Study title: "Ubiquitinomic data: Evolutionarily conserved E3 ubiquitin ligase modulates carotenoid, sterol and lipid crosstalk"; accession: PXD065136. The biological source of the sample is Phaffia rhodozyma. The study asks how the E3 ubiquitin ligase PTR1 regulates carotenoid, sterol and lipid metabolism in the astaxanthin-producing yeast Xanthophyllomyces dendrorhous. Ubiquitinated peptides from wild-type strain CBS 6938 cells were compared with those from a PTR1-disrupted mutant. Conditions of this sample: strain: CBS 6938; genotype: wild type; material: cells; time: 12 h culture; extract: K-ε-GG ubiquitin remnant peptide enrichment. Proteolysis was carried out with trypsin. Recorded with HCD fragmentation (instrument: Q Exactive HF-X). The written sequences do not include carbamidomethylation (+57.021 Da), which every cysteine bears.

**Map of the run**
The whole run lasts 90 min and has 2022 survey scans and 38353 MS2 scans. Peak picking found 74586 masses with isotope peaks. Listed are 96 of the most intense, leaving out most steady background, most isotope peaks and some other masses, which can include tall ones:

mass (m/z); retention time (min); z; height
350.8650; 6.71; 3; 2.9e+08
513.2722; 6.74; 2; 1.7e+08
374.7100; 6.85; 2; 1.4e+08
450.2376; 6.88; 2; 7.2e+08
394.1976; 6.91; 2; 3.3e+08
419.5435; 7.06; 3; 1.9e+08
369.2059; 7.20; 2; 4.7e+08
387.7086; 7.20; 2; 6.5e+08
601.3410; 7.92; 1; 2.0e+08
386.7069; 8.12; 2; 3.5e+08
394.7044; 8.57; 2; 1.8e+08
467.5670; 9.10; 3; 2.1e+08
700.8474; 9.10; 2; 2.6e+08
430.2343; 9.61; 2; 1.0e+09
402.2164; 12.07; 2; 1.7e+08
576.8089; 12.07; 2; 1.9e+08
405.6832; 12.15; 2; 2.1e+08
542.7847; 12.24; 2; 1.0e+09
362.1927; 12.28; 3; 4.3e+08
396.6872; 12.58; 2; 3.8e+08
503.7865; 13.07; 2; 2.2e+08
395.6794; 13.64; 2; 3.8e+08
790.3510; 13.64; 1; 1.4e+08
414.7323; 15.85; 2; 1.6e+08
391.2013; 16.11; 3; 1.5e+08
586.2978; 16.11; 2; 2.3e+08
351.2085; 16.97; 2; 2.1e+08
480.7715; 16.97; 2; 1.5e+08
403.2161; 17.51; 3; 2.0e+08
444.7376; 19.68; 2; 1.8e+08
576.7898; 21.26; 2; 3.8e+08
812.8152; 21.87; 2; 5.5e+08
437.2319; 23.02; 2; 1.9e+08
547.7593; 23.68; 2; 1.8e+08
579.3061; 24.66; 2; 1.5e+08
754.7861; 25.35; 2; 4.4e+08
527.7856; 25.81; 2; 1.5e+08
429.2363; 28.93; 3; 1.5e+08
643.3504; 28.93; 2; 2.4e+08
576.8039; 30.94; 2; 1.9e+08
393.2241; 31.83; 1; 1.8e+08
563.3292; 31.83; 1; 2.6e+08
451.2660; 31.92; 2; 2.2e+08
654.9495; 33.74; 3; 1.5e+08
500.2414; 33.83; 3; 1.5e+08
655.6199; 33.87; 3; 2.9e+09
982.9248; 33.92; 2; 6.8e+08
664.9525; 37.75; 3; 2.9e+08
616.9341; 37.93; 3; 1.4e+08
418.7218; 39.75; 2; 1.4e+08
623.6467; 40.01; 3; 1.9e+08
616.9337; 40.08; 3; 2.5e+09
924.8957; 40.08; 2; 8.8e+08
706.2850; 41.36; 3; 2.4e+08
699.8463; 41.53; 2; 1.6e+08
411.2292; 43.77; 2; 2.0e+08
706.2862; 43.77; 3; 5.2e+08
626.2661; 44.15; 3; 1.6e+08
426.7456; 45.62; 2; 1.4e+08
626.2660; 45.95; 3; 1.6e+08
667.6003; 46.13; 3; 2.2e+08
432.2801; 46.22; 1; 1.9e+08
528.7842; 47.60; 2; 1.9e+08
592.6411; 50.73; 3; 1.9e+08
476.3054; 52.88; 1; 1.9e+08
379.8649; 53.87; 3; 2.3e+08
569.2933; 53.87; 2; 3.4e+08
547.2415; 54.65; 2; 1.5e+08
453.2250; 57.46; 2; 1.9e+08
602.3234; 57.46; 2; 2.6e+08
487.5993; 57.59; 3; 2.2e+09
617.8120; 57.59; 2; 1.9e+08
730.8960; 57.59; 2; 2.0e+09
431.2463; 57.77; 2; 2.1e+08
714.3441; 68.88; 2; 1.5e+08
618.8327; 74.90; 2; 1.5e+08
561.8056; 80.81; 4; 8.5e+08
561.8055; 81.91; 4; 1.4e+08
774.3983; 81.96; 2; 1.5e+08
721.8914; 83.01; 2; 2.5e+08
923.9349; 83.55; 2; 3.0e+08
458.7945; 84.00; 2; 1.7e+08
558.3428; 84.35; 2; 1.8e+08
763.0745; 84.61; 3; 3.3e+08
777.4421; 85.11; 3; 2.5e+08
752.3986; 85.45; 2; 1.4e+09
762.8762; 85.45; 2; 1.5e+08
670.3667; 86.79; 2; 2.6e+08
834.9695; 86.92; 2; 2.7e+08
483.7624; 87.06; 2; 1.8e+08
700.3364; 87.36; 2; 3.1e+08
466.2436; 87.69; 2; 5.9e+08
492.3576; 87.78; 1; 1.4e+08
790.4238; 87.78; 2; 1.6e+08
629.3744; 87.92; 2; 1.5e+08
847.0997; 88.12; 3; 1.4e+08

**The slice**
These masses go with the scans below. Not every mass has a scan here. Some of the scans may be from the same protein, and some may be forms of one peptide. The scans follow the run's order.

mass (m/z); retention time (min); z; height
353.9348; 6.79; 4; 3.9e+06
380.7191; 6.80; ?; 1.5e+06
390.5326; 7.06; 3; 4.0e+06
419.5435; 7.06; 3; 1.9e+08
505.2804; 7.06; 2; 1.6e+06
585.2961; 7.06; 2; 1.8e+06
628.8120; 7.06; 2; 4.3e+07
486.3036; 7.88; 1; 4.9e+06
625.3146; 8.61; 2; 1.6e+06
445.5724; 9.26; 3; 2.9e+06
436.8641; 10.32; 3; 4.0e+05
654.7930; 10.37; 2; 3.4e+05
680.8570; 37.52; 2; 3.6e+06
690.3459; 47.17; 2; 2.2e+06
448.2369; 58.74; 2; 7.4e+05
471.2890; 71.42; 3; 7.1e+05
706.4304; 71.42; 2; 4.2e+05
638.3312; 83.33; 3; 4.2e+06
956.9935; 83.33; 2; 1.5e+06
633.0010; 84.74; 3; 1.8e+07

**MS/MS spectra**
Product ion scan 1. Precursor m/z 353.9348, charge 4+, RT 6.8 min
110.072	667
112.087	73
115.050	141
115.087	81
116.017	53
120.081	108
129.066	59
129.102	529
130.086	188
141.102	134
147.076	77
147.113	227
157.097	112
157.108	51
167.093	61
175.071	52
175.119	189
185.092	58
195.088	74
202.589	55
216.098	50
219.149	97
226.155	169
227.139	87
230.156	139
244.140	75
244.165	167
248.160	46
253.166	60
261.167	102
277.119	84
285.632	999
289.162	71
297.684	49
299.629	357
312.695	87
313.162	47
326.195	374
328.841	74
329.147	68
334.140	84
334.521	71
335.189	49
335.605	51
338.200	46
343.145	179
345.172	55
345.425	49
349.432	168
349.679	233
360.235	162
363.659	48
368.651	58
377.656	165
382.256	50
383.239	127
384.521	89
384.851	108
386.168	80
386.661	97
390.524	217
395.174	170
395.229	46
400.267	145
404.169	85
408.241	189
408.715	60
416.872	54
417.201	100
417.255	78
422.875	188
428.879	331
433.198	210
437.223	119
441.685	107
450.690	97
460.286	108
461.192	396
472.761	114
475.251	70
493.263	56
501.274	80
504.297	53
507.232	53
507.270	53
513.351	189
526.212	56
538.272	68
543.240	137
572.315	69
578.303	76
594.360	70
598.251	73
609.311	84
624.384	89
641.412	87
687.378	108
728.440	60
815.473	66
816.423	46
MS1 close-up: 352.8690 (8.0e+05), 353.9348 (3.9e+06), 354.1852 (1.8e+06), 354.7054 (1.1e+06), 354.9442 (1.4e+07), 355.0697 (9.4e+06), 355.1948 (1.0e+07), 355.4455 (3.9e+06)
Annotation: {"imm H": 110.072, "imm R-NH3": 112.087, "y1-H2O+": 129.102, "y1-NH3+": 130.086, "y1+": 147.113, "b3++": 202.589, "y2-H2O+": 226.155, "y2-NH3+": 227.139, "b2+": 244.140, "y2+": 244.165, "b5++": 299.629, "y5-NH3++": 312.695, "b6-H2O++": 334.140, "b6++": 343.145, "p-H2O++++": 349.432, "p-NH3++++": 349.679, "b7-H2O++": 377.656, "y3-H2O+": 382.256, "y3-NH3+": 383.239, "b7++": 386.661, "b10+++": 390.524, "y3+": 400.267, "b3+": 404.169, "y7++": 408.241, "b11+++": 422.875, "a4+": 433.198, "b8-H2O++": 441.685, "b8++": 450.690, "b4+": 461.192, "b9++": 507.232, "y4+": 513.351, "b5+": 598.251, "y5-NH3+": 624.384, "y5+": 641.412, "y6+": 728.440, "y7+": 815.473}
Suggested sequence: RSCGHSSQLRPK (near certain)

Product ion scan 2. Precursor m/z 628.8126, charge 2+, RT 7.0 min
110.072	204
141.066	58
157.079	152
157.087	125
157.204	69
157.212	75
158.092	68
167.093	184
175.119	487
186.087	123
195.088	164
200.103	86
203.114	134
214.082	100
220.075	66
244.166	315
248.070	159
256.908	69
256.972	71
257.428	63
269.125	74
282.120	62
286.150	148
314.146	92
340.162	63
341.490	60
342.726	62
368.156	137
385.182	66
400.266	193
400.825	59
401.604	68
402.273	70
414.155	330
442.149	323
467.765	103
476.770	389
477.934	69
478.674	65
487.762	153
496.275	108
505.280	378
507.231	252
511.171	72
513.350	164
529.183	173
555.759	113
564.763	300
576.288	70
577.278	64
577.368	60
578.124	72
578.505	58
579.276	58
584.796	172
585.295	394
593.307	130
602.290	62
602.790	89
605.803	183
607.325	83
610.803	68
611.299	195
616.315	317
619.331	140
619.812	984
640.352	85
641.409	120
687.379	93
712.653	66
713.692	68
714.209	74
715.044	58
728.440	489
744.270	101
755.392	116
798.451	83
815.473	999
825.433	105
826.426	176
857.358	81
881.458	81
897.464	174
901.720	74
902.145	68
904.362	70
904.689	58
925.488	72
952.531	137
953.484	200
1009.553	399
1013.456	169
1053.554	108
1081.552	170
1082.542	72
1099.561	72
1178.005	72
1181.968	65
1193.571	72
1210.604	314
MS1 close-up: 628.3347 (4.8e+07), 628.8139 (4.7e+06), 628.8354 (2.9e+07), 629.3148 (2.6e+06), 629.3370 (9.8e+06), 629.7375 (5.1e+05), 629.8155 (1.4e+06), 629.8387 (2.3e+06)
Compared with scan 1, this peptide measures about 156.10 Da lighter. The peaks in common include scan 1's y2+, y3+, y4+, y5+, y6+ and y7+. Moved by the same mass: that scan's b3+ to 248.070 (b2+ here), b5+ to 442.149 (b4+ here).
Annotation: {"imm H": 110.072, "int. GH-CO": 167.093, "int. GH": 195.088, "a2+": 220.075, "y2+": 244.166, "b2+": 248.070, "int. GHS": 282.120, "y3+": 400.266, "a4+": 414.155, "b4+": 442.149, "y8-H2O++": 467.765, "y8++": 476.770, "y9-H2O++": 496.275, "y9++": 505.280, "b9++": 507.231, "b5-H2O+": 511.171, "y4+": 513.350, "b5+": 529.183, "b10++": 555.759, "y10-H2O++": 576.288, "y10++": 585.295, "p-H2O++": 619.812, "y5+": 641.409, "y6+": 728.440, "b7+": 744.270, "y7-NH3+": 798.451, "y7+": 815.473, "b8+": 857.358, "y8+": 952.531, "y9+": 1009.553, "b9+": 1013.456}
Suggested sequence: SCGHSSQLRPK (near certain)

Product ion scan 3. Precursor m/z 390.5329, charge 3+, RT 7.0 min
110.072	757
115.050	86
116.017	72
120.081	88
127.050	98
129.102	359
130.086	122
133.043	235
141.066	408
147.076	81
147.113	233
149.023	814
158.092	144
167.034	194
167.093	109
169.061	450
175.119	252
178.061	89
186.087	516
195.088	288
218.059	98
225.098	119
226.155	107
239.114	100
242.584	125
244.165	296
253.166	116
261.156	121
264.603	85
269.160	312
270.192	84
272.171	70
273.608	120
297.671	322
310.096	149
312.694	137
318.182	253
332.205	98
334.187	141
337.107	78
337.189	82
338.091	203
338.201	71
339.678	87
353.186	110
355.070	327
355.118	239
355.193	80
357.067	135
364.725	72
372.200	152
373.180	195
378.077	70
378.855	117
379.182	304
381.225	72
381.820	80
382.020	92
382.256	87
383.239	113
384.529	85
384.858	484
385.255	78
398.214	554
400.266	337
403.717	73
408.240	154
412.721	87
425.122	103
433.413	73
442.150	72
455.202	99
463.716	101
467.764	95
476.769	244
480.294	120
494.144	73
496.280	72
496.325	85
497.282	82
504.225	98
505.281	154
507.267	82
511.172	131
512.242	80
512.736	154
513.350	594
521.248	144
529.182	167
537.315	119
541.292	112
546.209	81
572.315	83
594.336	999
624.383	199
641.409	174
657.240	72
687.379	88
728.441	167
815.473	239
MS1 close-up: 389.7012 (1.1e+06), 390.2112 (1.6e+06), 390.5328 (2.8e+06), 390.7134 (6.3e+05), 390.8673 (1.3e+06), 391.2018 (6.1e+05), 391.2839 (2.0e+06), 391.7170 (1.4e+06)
Compared with scan 2, this peptide measures about 87.03 Da lighter. The two peak together, so the shorter may have broken off the longer in the ion source. Recurring here: scan 2's y2+, y3+, y4+, y5+, y6+, y7+, y8++ and y9++. Shifted by that mass, divided by the ion's charge: that scan's b4+ to 355.118 (b3+ here), b5+ to 442.150 (b4+ here), b7+ to 657.240 (b6+ here), b9++ to 463.716 (b8++ here), b10++ to 512.242 (b9++ here).
Annotation: {"imm H": 110.072, "y1-H2O+": 129.102, "y1-NH3+": 130.086, "a1+": 133.043, "y1+": 147.113, "b3++": 178.061, "b2+": 218.059, "y2-H2O+": 226.155, "y2+": 244.165, "y5-NH3++": 312.694, "y8+++": 318.182, "b3-H2O+": 337.107, "y9+++": 337.189, "b3+": 355.118, "y6++": 364.725, "y3-H2O+": 382.256, "y3-NH3+": 383.239, "p-H2O+++": 384.529, "p-NH3+++": 384.858, "y3+": 400.266, "y7++": 408.240, "b4+": 442.150, "b8-NH3++": 455.202, "b8++": 463.716, "y8-H2O++": 467.764, "y8++": 476.769, "y4-NH3+": 496.325, "y9++": 505.281, "b5-H2O+": 511.172, "b9++": 512.242, "y4+": 513.350, "b5+": 529.182, "y5-NH3+": 624.383, "y5+": 641.409, "b6+": 657.240, "y6+": 728.441, "y7+": 815.473}
Suggested sequence: CGHSSQLRPK (near certain)

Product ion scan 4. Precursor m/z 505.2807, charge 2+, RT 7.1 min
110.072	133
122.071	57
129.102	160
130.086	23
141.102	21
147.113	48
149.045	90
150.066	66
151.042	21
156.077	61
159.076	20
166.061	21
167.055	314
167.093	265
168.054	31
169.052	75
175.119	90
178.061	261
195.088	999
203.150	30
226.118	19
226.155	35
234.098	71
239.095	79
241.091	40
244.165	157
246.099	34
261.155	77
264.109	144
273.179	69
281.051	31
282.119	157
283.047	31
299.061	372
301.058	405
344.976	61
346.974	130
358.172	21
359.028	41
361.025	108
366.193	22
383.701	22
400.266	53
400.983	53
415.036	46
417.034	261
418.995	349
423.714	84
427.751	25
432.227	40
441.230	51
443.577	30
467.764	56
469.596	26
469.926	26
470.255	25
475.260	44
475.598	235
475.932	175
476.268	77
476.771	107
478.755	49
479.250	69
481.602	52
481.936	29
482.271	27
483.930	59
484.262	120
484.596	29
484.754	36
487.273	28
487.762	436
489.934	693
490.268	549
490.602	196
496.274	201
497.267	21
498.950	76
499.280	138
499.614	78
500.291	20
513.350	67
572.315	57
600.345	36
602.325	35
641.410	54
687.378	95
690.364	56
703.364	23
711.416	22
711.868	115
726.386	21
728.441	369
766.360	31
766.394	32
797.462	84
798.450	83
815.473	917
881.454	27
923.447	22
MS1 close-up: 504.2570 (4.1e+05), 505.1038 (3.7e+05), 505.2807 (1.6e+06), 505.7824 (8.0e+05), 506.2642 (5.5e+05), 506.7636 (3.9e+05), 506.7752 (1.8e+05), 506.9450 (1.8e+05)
Compared with scan 3, the neutral mass is about 160.03 Da lighter. The two peak together, so the shorter may have broken off the longer in the ion source. Recurring here: that scan's y1+, y2+, y3+, y4+, y5+, y6+, y7+ and y8++. Shifted by that mass, divided by the ion's charge: that scan's b3+ to 195.088 (b2+ here), b4+ to 282.119 (b3+ here), b8++ to 383.701 (b7++ here), b9++ to 432.227 (b8++ here).
Annotation: {"imm H": 110.072, "y1-H2O+": 129.102, "y1-NH3+": 130.086, "y1+": 147.113, "a2+": 167.093, "b2+": 195.088, "y2-H2O+": 226.155, "y2+": 244.165, "b3-H2O+": 264.109, "b3+": 282.119, "b7++": 383.701, "y3+": 400.266, "b8-NH3++": 423.714, "b8++": 432.227, "y8-H2O++": 467.764, "y8++": 476.771, "p-H2O++": 496.274, "y4+": 513.350, "y5+": 641.410, "y6-NH3+": 711.416, "y6+": 728.441, "b7+": 766.394, "y7-H2O+": 797.462, "y7-NH3+": 798.450, "y7+": 815.473}
Suggested sequence: GHSSQLRPK (near certain)

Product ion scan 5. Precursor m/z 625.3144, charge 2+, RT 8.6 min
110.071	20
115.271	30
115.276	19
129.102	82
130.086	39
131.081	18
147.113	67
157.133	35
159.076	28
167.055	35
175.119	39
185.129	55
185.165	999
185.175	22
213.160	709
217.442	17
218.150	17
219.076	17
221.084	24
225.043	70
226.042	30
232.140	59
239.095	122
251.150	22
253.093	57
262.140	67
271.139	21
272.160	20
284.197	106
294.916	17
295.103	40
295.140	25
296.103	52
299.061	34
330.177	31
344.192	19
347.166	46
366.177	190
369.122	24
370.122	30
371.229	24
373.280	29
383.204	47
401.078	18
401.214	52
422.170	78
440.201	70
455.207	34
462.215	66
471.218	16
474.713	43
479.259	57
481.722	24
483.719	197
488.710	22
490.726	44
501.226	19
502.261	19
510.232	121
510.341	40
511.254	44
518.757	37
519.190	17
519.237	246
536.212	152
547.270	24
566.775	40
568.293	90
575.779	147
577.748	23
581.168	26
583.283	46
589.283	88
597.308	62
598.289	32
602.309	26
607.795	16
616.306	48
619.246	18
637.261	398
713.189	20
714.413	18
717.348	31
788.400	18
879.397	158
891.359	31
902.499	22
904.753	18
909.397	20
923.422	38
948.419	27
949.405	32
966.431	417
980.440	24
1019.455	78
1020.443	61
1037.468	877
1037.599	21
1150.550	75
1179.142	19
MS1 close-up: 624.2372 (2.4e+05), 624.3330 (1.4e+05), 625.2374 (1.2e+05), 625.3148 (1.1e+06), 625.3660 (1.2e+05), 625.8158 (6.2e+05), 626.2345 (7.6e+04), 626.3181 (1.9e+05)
Annotation: {"y1-H2O+": 129.102, "y1-NH3+": 130.086, "int. AS-CO": 131.081, "y1+": 147.113, "int. LA-CO": 157.133, "int. AS": 159.076, "int. LA": 185.129, "a2+": 185.165, "b2+": 213.160, "y2+": 262.140, "int. LAS": 272.160, "b3+": 284.197, "int. SK(+114.04)": 330.177, "int. K(+114.04)T": 344.192, "b4+": 371.229, "int. ASK(+114.04)-H2O": 383.204, "int. ASK(+114.04)": 401.214, "y3+": 422.170, "y6++": 440.201, "y7-H2O++": 474.713, "y7++": 483.719, "int. ASK(+114.04)T": 502.261, "y8-H2O++": 510.232, "y4-NH3+": 519.190, "y8++": 519.237, "y4+": 536.212, "y9-H2O++": 566.775, "y9++": 575.779, "p-H2O++": 616.306, "y5-H2O+": 619.246, "y5+": 637.261, "b6+": 714.413, "y6+": 879.397, "y7-H2O+": 948.419, "y7-NH3+": 949.405, "y7+": 966.431, "y8-H2O+": 1019.455, "y8-NH3+": 1020.443, "y8+": 1037.468, "y9+": 1150.550}
Suggested sequence: VLASK(+114.04)TNCDK (near certain)

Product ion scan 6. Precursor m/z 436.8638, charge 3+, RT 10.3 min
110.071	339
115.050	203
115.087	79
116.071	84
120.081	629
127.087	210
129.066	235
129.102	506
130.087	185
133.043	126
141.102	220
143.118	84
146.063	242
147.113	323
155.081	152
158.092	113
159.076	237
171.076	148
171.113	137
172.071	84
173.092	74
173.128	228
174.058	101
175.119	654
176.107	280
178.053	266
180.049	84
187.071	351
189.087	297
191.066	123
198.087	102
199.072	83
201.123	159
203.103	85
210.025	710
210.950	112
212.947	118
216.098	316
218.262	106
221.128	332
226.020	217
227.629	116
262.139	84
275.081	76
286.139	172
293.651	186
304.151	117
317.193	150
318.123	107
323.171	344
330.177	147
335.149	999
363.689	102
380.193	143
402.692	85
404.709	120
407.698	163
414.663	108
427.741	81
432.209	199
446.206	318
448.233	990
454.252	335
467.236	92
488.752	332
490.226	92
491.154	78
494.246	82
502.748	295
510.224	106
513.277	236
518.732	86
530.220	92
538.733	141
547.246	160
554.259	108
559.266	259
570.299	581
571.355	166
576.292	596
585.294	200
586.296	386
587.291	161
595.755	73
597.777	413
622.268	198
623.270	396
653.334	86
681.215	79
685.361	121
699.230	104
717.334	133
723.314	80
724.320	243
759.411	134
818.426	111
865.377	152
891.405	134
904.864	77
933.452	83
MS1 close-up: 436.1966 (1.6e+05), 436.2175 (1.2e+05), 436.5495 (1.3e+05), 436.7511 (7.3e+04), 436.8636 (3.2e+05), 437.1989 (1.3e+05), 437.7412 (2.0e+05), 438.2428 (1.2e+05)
Annotation: {"imm C(cam)": 133.043, "y1-NH3+": 158.092, "y1+": 175.119, "b2-H2O+": 198.087, "b2-NH3+": 199.072, "b2+": 216.098, "y2-NH3+": 318.123, "y2+": 335.149, "y3+": 448.233, "y6++": 467.236, "b4+": 491.154, "y7-NH3++": 538.733, "y7++": 547.246, "y4-NH3+": 559.266, "y4+": 576.292, "y8-NH3++": 595.755, "y5+": 818.426, "y6+": 933.452}
Suggested sequence: TNCDK(+114.04)QICR (near certain)

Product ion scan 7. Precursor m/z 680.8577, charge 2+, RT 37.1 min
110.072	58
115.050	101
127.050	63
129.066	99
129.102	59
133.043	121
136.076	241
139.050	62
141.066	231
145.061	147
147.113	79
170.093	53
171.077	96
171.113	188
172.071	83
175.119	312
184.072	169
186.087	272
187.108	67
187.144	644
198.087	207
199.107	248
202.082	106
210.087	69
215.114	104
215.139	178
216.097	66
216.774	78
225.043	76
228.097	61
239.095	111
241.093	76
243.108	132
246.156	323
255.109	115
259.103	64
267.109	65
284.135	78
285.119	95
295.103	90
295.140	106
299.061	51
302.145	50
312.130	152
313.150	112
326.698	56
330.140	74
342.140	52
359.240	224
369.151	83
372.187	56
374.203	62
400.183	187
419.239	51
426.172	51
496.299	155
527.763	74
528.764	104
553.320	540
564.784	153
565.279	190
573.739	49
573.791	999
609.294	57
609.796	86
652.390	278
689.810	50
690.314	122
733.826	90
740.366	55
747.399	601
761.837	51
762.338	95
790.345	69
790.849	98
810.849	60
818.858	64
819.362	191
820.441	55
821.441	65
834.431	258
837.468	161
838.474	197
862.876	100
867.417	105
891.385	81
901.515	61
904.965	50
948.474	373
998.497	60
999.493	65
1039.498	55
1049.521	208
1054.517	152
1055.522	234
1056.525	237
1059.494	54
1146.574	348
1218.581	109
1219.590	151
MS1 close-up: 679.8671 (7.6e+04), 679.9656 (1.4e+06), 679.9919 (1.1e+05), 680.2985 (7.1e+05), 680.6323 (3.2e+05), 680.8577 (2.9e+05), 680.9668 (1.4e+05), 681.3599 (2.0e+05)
Annotation: {"y1+": 175.119, "a2+": 187.144, "b2+": 215.139, "int. PTN-H2O": 295.140, "int. PTN": 313.150, "y7++": 374.203, "int. PTNS": 400.183, "y11-H2O++": 564.784, "y11-NH3++": 565.279, "y11++": 573.791, "y7+": 747.399, "y8+": 834.431, "y9+": 948.474, "y10+": 1049.521, "y11+": 1146.574}
Suggested sequence: TLPTNSPSTSSIR (near certain)

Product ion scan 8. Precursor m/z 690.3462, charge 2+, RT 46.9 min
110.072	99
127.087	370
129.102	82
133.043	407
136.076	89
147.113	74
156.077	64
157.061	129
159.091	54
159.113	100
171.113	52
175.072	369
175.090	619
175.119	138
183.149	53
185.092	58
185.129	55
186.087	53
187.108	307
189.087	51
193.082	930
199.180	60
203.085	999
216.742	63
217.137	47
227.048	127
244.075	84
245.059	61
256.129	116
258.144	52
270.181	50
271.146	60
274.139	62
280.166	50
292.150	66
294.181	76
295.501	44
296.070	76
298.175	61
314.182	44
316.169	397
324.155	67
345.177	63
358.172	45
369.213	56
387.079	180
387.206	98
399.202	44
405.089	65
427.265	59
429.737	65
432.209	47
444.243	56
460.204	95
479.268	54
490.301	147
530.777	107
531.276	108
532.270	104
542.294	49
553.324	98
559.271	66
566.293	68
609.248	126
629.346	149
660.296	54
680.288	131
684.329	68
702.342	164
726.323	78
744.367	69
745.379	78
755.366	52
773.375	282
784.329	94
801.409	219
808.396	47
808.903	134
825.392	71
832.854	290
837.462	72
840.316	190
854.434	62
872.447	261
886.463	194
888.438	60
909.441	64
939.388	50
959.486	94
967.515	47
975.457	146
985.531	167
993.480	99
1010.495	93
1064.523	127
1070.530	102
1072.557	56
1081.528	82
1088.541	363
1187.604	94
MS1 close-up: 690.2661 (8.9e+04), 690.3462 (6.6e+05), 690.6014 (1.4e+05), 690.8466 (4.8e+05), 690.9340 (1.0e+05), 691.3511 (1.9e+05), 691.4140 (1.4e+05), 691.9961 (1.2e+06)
Annotation: {"y2-H2O+": 175.072, "a2+": 175.090, "y2+": 193.082, "b2+": 203.085, "int. SGL": 258.144, "int. GLV": 270.181, "y3-H2O+": 274.139, "y3+": 292.150, "b3+": 316.169, "int. SSGL": 345.177, "b4+": 387.206, "int. IAK(+114.04)": 427.265, "y5-H2O+": 444.243, "y6-H2O+": 531.276, "int. IAK(+114.04)D": 542.294, "b5+": 629.346, "b6+": 744.367, "b9+": 975.457, "y9+": 993.480, "y10+": 1064.523, "b10-H2O+": 1070.530, "b10+": 1088.541, "b11+": 1187.604}
Suggested sequence: AMIAK(+114.04)DSSGLVSS (near certain)

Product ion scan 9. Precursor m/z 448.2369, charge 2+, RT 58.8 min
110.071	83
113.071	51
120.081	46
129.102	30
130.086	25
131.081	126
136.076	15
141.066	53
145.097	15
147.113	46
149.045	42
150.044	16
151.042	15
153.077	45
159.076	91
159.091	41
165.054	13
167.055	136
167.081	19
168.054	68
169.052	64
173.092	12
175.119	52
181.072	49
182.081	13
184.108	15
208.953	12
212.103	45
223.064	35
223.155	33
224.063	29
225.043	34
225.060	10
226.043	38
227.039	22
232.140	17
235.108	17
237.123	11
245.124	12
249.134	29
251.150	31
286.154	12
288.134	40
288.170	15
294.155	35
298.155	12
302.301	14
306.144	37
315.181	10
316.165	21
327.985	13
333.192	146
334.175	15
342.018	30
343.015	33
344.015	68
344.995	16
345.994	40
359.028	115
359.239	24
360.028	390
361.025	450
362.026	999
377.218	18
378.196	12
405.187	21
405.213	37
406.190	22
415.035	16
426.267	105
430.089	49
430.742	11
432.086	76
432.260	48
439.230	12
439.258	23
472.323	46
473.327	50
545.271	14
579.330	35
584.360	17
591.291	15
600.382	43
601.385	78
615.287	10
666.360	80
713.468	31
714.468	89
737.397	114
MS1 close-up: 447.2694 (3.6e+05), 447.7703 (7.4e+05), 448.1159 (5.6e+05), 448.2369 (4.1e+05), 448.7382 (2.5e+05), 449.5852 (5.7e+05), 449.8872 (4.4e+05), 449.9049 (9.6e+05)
Annotation: {"imm F": 120.081, "y1-H2O+": 129.102, "y1-NH3+": 130.086, "a2+": 131.081, "b2-H2O+": 141.066, "y1+": 147.113, "b2+": 159.076, "imm W": 159.091, "b3-H2O+": 212.103, "y2-H2O+": 315.181, "y2-NH3+": 316.165, "y2+": 333.192, "y3+": 432.260, "p-H2O++": 439.230, "b6-H2O+": 545.271, "y4+": 579.330, "y5+": 666.360, "y6+": 737.397}
Suggested sequence: GTASFVWK (near certain)

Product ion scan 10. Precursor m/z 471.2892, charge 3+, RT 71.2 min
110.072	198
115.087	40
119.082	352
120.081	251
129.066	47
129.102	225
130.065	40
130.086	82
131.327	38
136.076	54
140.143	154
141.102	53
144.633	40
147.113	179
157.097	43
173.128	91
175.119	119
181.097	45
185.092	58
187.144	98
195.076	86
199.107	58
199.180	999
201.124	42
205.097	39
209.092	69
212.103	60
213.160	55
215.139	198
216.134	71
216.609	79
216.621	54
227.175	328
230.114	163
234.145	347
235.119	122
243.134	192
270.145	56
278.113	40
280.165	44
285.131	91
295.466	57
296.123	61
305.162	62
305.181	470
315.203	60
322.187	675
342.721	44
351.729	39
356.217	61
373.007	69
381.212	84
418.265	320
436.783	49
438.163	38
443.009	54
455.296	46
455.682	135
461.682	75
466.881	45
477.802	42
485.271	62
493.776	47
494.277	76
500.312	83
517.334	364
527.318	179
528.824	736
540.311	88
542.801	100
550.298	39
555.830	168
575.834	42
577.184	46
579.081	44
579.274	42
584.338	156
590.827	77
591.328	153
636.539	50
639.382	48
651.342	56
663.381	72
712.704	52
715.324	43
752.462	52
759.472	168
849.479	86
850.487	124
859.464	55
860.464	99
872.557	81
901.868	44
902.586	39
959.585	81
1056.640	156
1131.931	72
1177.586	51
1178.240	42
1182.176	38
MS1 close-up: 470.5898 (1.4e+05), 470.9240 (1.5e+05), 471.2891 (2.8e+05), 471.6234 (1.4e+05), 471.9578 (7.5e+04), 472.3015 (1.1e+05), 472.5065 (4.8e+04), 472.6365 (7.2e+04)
Annotation: {"y1-H2O+": 129.102, "y1-NH3+": 130.086, "y1+": 147.113, "int. PS-CO": 157.097, "int. PS": 185.092, "a2+": 199.180, "y4-NH3++": 201.124, "int. VL": 213.160, "int. IE-CO": 215.139, "y2-H2O+": 216.134, "b2+": 227.175, "y2+": 234.145, "int. IE": 243.134, "y3+": 305.181, "b3+": 356.217, "y4+": 418.265, "y7++": 436.783, "int. LK(+114.04)V": 455.296, "y5-NH3+": 500.312, "y5+": 517.334, "y9++": 528.824, "int. PSLK(+114.04)": 540.311, "y10-H2O++": 584.338, "int. PSLK(+114.04)V": 639.382, "int. PSLK(+114.04)VL": 752.462, "y6+": 759.472, "y7+": 872.557, "y8+": 959.585, "y9+": 1056.640}
Suggested sequence: IIEPSLK(+114.04)VLASK (near certain)

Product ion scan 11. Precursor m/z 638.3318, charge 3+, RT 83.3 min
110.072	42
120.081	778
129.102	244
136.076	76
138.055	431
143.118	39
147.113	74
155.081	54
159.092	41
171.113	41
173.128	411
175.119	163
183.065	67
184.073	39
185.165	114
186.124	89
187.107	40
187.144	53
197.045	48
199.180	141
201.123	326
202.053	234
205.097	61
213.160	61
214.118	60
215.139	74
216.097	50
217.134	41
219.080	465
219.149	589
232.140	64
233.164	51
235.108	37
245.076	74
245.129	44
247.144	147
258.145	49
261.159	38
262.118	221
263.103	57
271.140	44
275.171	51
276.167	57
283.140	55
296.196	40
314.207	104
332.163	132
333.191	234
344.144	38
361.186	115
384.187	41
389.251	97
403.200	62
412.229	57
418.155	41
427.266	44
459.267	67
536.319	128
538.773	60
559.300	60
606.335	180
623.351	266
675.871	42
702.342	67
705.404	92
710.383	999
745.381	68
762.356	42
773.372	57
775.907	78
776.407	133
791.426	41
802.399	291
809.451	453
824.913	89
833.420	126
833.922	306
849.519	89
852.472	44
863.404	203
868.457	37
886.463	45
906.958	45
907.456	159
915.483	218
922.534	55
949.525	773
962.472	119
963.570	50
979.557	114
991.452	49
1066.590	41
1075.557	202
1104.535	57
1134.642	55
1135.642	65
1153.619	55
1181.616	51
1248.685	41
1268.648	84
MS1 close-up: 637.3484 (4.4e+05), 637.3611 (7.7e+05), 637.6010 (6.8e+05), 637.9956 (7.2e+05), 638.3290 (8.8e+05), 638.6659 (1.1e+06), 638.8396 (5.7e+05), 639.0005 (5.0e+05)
Annotation: {"imm F": 120.081, "b2-CH4SO+": 155.081, "y1+": 175.119, "y3-H2O++": 186.124, "b2+": 219.080, "int. SGL": 258.145, "y2+": 276.167, "b3+": 332.163, "y3+": 389.251, "b4+": 403.200, "int. IAK(+114.04)": 427.266, "y4+": 536.319, "y5+": 623.351, "y6+": 710.383, "y7+": 809.451, "y8+": 922.534, "y9+": 979.557, "b9+": 991.452, "y10+": 1066.590, "b10+": 1104.535, "y11+": 1153.619, "y12+": 1268.648}
Suggested sequence: AM(+15.99)IAK(+114.04)DSSGLVSSFLTR (near certain)
Probably mixed in: TVLVTNYFYR (2+), giving b2+ 201.123, b3+ 314.207, y5+ 762.356, b7+ 791.426, y6+ 863.404, y7+ 962.472, y8+ 1075.557

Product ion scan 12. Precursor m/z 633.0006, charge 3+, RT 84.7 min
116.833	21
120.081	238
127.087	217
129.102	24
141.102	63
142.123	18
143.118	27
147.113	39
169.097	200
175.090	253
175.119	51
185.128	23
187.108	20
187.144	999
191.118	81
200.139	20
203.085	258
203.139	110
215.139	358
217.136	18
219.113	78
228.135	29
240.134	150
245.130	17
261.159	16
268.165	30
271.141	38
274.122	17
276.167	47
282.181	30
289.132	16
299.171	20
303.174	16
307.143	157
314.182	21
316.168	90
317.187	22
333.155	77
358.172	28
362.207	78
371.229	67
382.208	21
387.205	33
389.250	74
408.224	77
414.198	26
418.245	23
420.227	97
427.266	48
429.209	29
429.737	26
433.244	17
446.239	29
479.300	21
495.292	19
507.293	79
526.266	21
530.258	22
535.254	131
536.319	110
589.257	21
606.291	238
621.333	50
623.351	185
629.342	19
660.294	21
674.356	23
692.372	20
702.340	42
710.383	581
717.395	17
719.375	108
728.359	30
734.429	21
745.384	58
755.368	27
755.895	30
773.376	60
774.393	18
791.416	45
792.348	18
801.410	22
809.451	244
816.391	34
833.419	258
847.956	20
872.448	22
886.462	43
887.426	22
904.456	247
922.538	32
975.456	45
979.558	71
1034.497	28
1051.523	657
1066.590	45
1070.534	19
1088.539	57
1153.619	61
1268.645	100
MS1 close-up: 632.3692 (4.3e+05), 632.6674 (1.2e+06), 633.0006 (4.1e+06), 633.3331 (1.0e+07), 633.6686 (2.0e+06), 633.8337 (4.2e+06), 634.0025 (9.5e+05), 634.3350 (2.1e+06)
Relative to scan 11, the neutral mass is about 15.99 Da lighter. The peaks in common include that scan's y5+, y6+, y7+, y8+, y9+, y10+, y11+ and y12+. Moved by the same mass: scan 11's b2+ to 203.085, b3+ to 316.168, b4+ to 387.205, b9+ to 975.456, b10+ to 1088.539.
Annotation: {"imm F": 120.081, "a2+": 175.090, "y1+": 175.119, "b2+": 203.085, "y2+": 276.167, "y5-H2O++": 303.174, "b3+": 316.168, "b4+": 387.205, "y3+": 389.250, "int. IAK(+114.04)": 427.266, "int. AK(+114.04)D": 429.209, "y4+": 536.319, "y5+": 623.351, "b5+": 629.342, "y6-H2O+": 692.372, "y6+": 710.383, "y13++": 755.895, "y14++": 791.416, "y7+": 809.451, "y15++": 847.956, "y8+": 922.538, "b9+": 975.456, "y9+": 979.558, "y10+": 1066.590, "b10-H2O+": 1070.534, "b10+": 1088.539, "y11+": 1153.619, "y12+": 1268.645}
Suggested sequence: AMIAK(+114.04)DSSGLVSSFLTR (near certain)
Probably mixed in: TIFANLADICK (2+), giving y1+ 147.113, b2+ 215.139, y2+ 307.143, b3+ 362.207, y3+ 420.227, b4+ 433.244, y4+ 535.254, y5+ 606.291, y6+ 719.375, y7+ 833.419, y8+ 904.456, y9+ 1051.523

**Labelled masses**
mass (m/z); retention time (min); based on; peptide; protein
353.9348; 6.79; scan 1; RSCGHSSQLRPK; UBI
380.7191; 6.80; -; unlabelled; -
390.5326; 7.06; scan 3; CGHSSQLRPK; UBI
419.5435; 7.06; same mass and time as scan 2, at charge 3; SCGHSSQLRPK; UBI
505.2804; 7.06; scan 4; GHSSQLRPK; UBI
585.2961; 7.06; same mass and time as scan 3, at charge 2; CGHSSQLRPK; UBI
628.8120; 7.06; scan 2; SCGHSSQLRPK; UBI
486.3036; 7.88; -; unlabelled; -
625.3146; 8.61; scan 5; VLASK(+114.04)TNCDK; UBI
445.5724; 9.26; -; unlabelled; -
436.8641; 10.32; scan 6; TNCDK(+114.04)QICR; UBI
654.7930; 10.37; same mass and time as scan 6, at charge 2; TNCDK(+114.04)QICR; UBI
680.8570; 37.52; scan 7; TLPTNSPSTSSIR; Alpha N-terminal protein methyltransferase 1 (A0A0F7SVV7)
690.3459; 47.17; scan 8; AMIAK(+114.04)DSSGLVSS; Putative Ig (A0A0F7SHW8)
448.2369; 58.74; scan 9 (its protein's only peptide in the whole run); GTASFVWK; Uncharacterized conserved protein (A0A0F7SWR4) (rests on one peptide)
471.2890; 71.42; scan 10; IIEPSLK(+114.04)VLASK; UBI
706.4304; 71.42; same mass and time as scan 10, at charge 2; IIEPSLK(+114.04)VLASK; UBI
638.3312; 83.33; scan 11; AM(+15.99)IAK(+114.04)DSSGLVSSFLTR; Putative Ig (A0A0F7SHW8)
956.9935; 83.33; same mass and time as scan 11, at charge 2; AM(+15.99)IAK(+114.04)DSSGLVSSFLTR; Putative Ig (A0A0F7SHW8)
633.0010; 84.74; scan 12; AMIAK(+114.04)DSSGLVSSFLTR; Putative Ig (A0A0F7SHW8)

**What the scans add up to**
- Scans 1, 2, 3, 4, 5, 6 and 10: 7 peptides of Ubiquitin (UBI, X5DCD1, Phaffia rhodozyma). These scans cover residues 77-97 and 113-124 of its 128 residues.
- Scans 8, 11 and 12: 2 peptides of Putative Ig (A0A0F7SHW8, Phaffia rhodozyma). These scans cover residues 622-638 of its 1043 residues.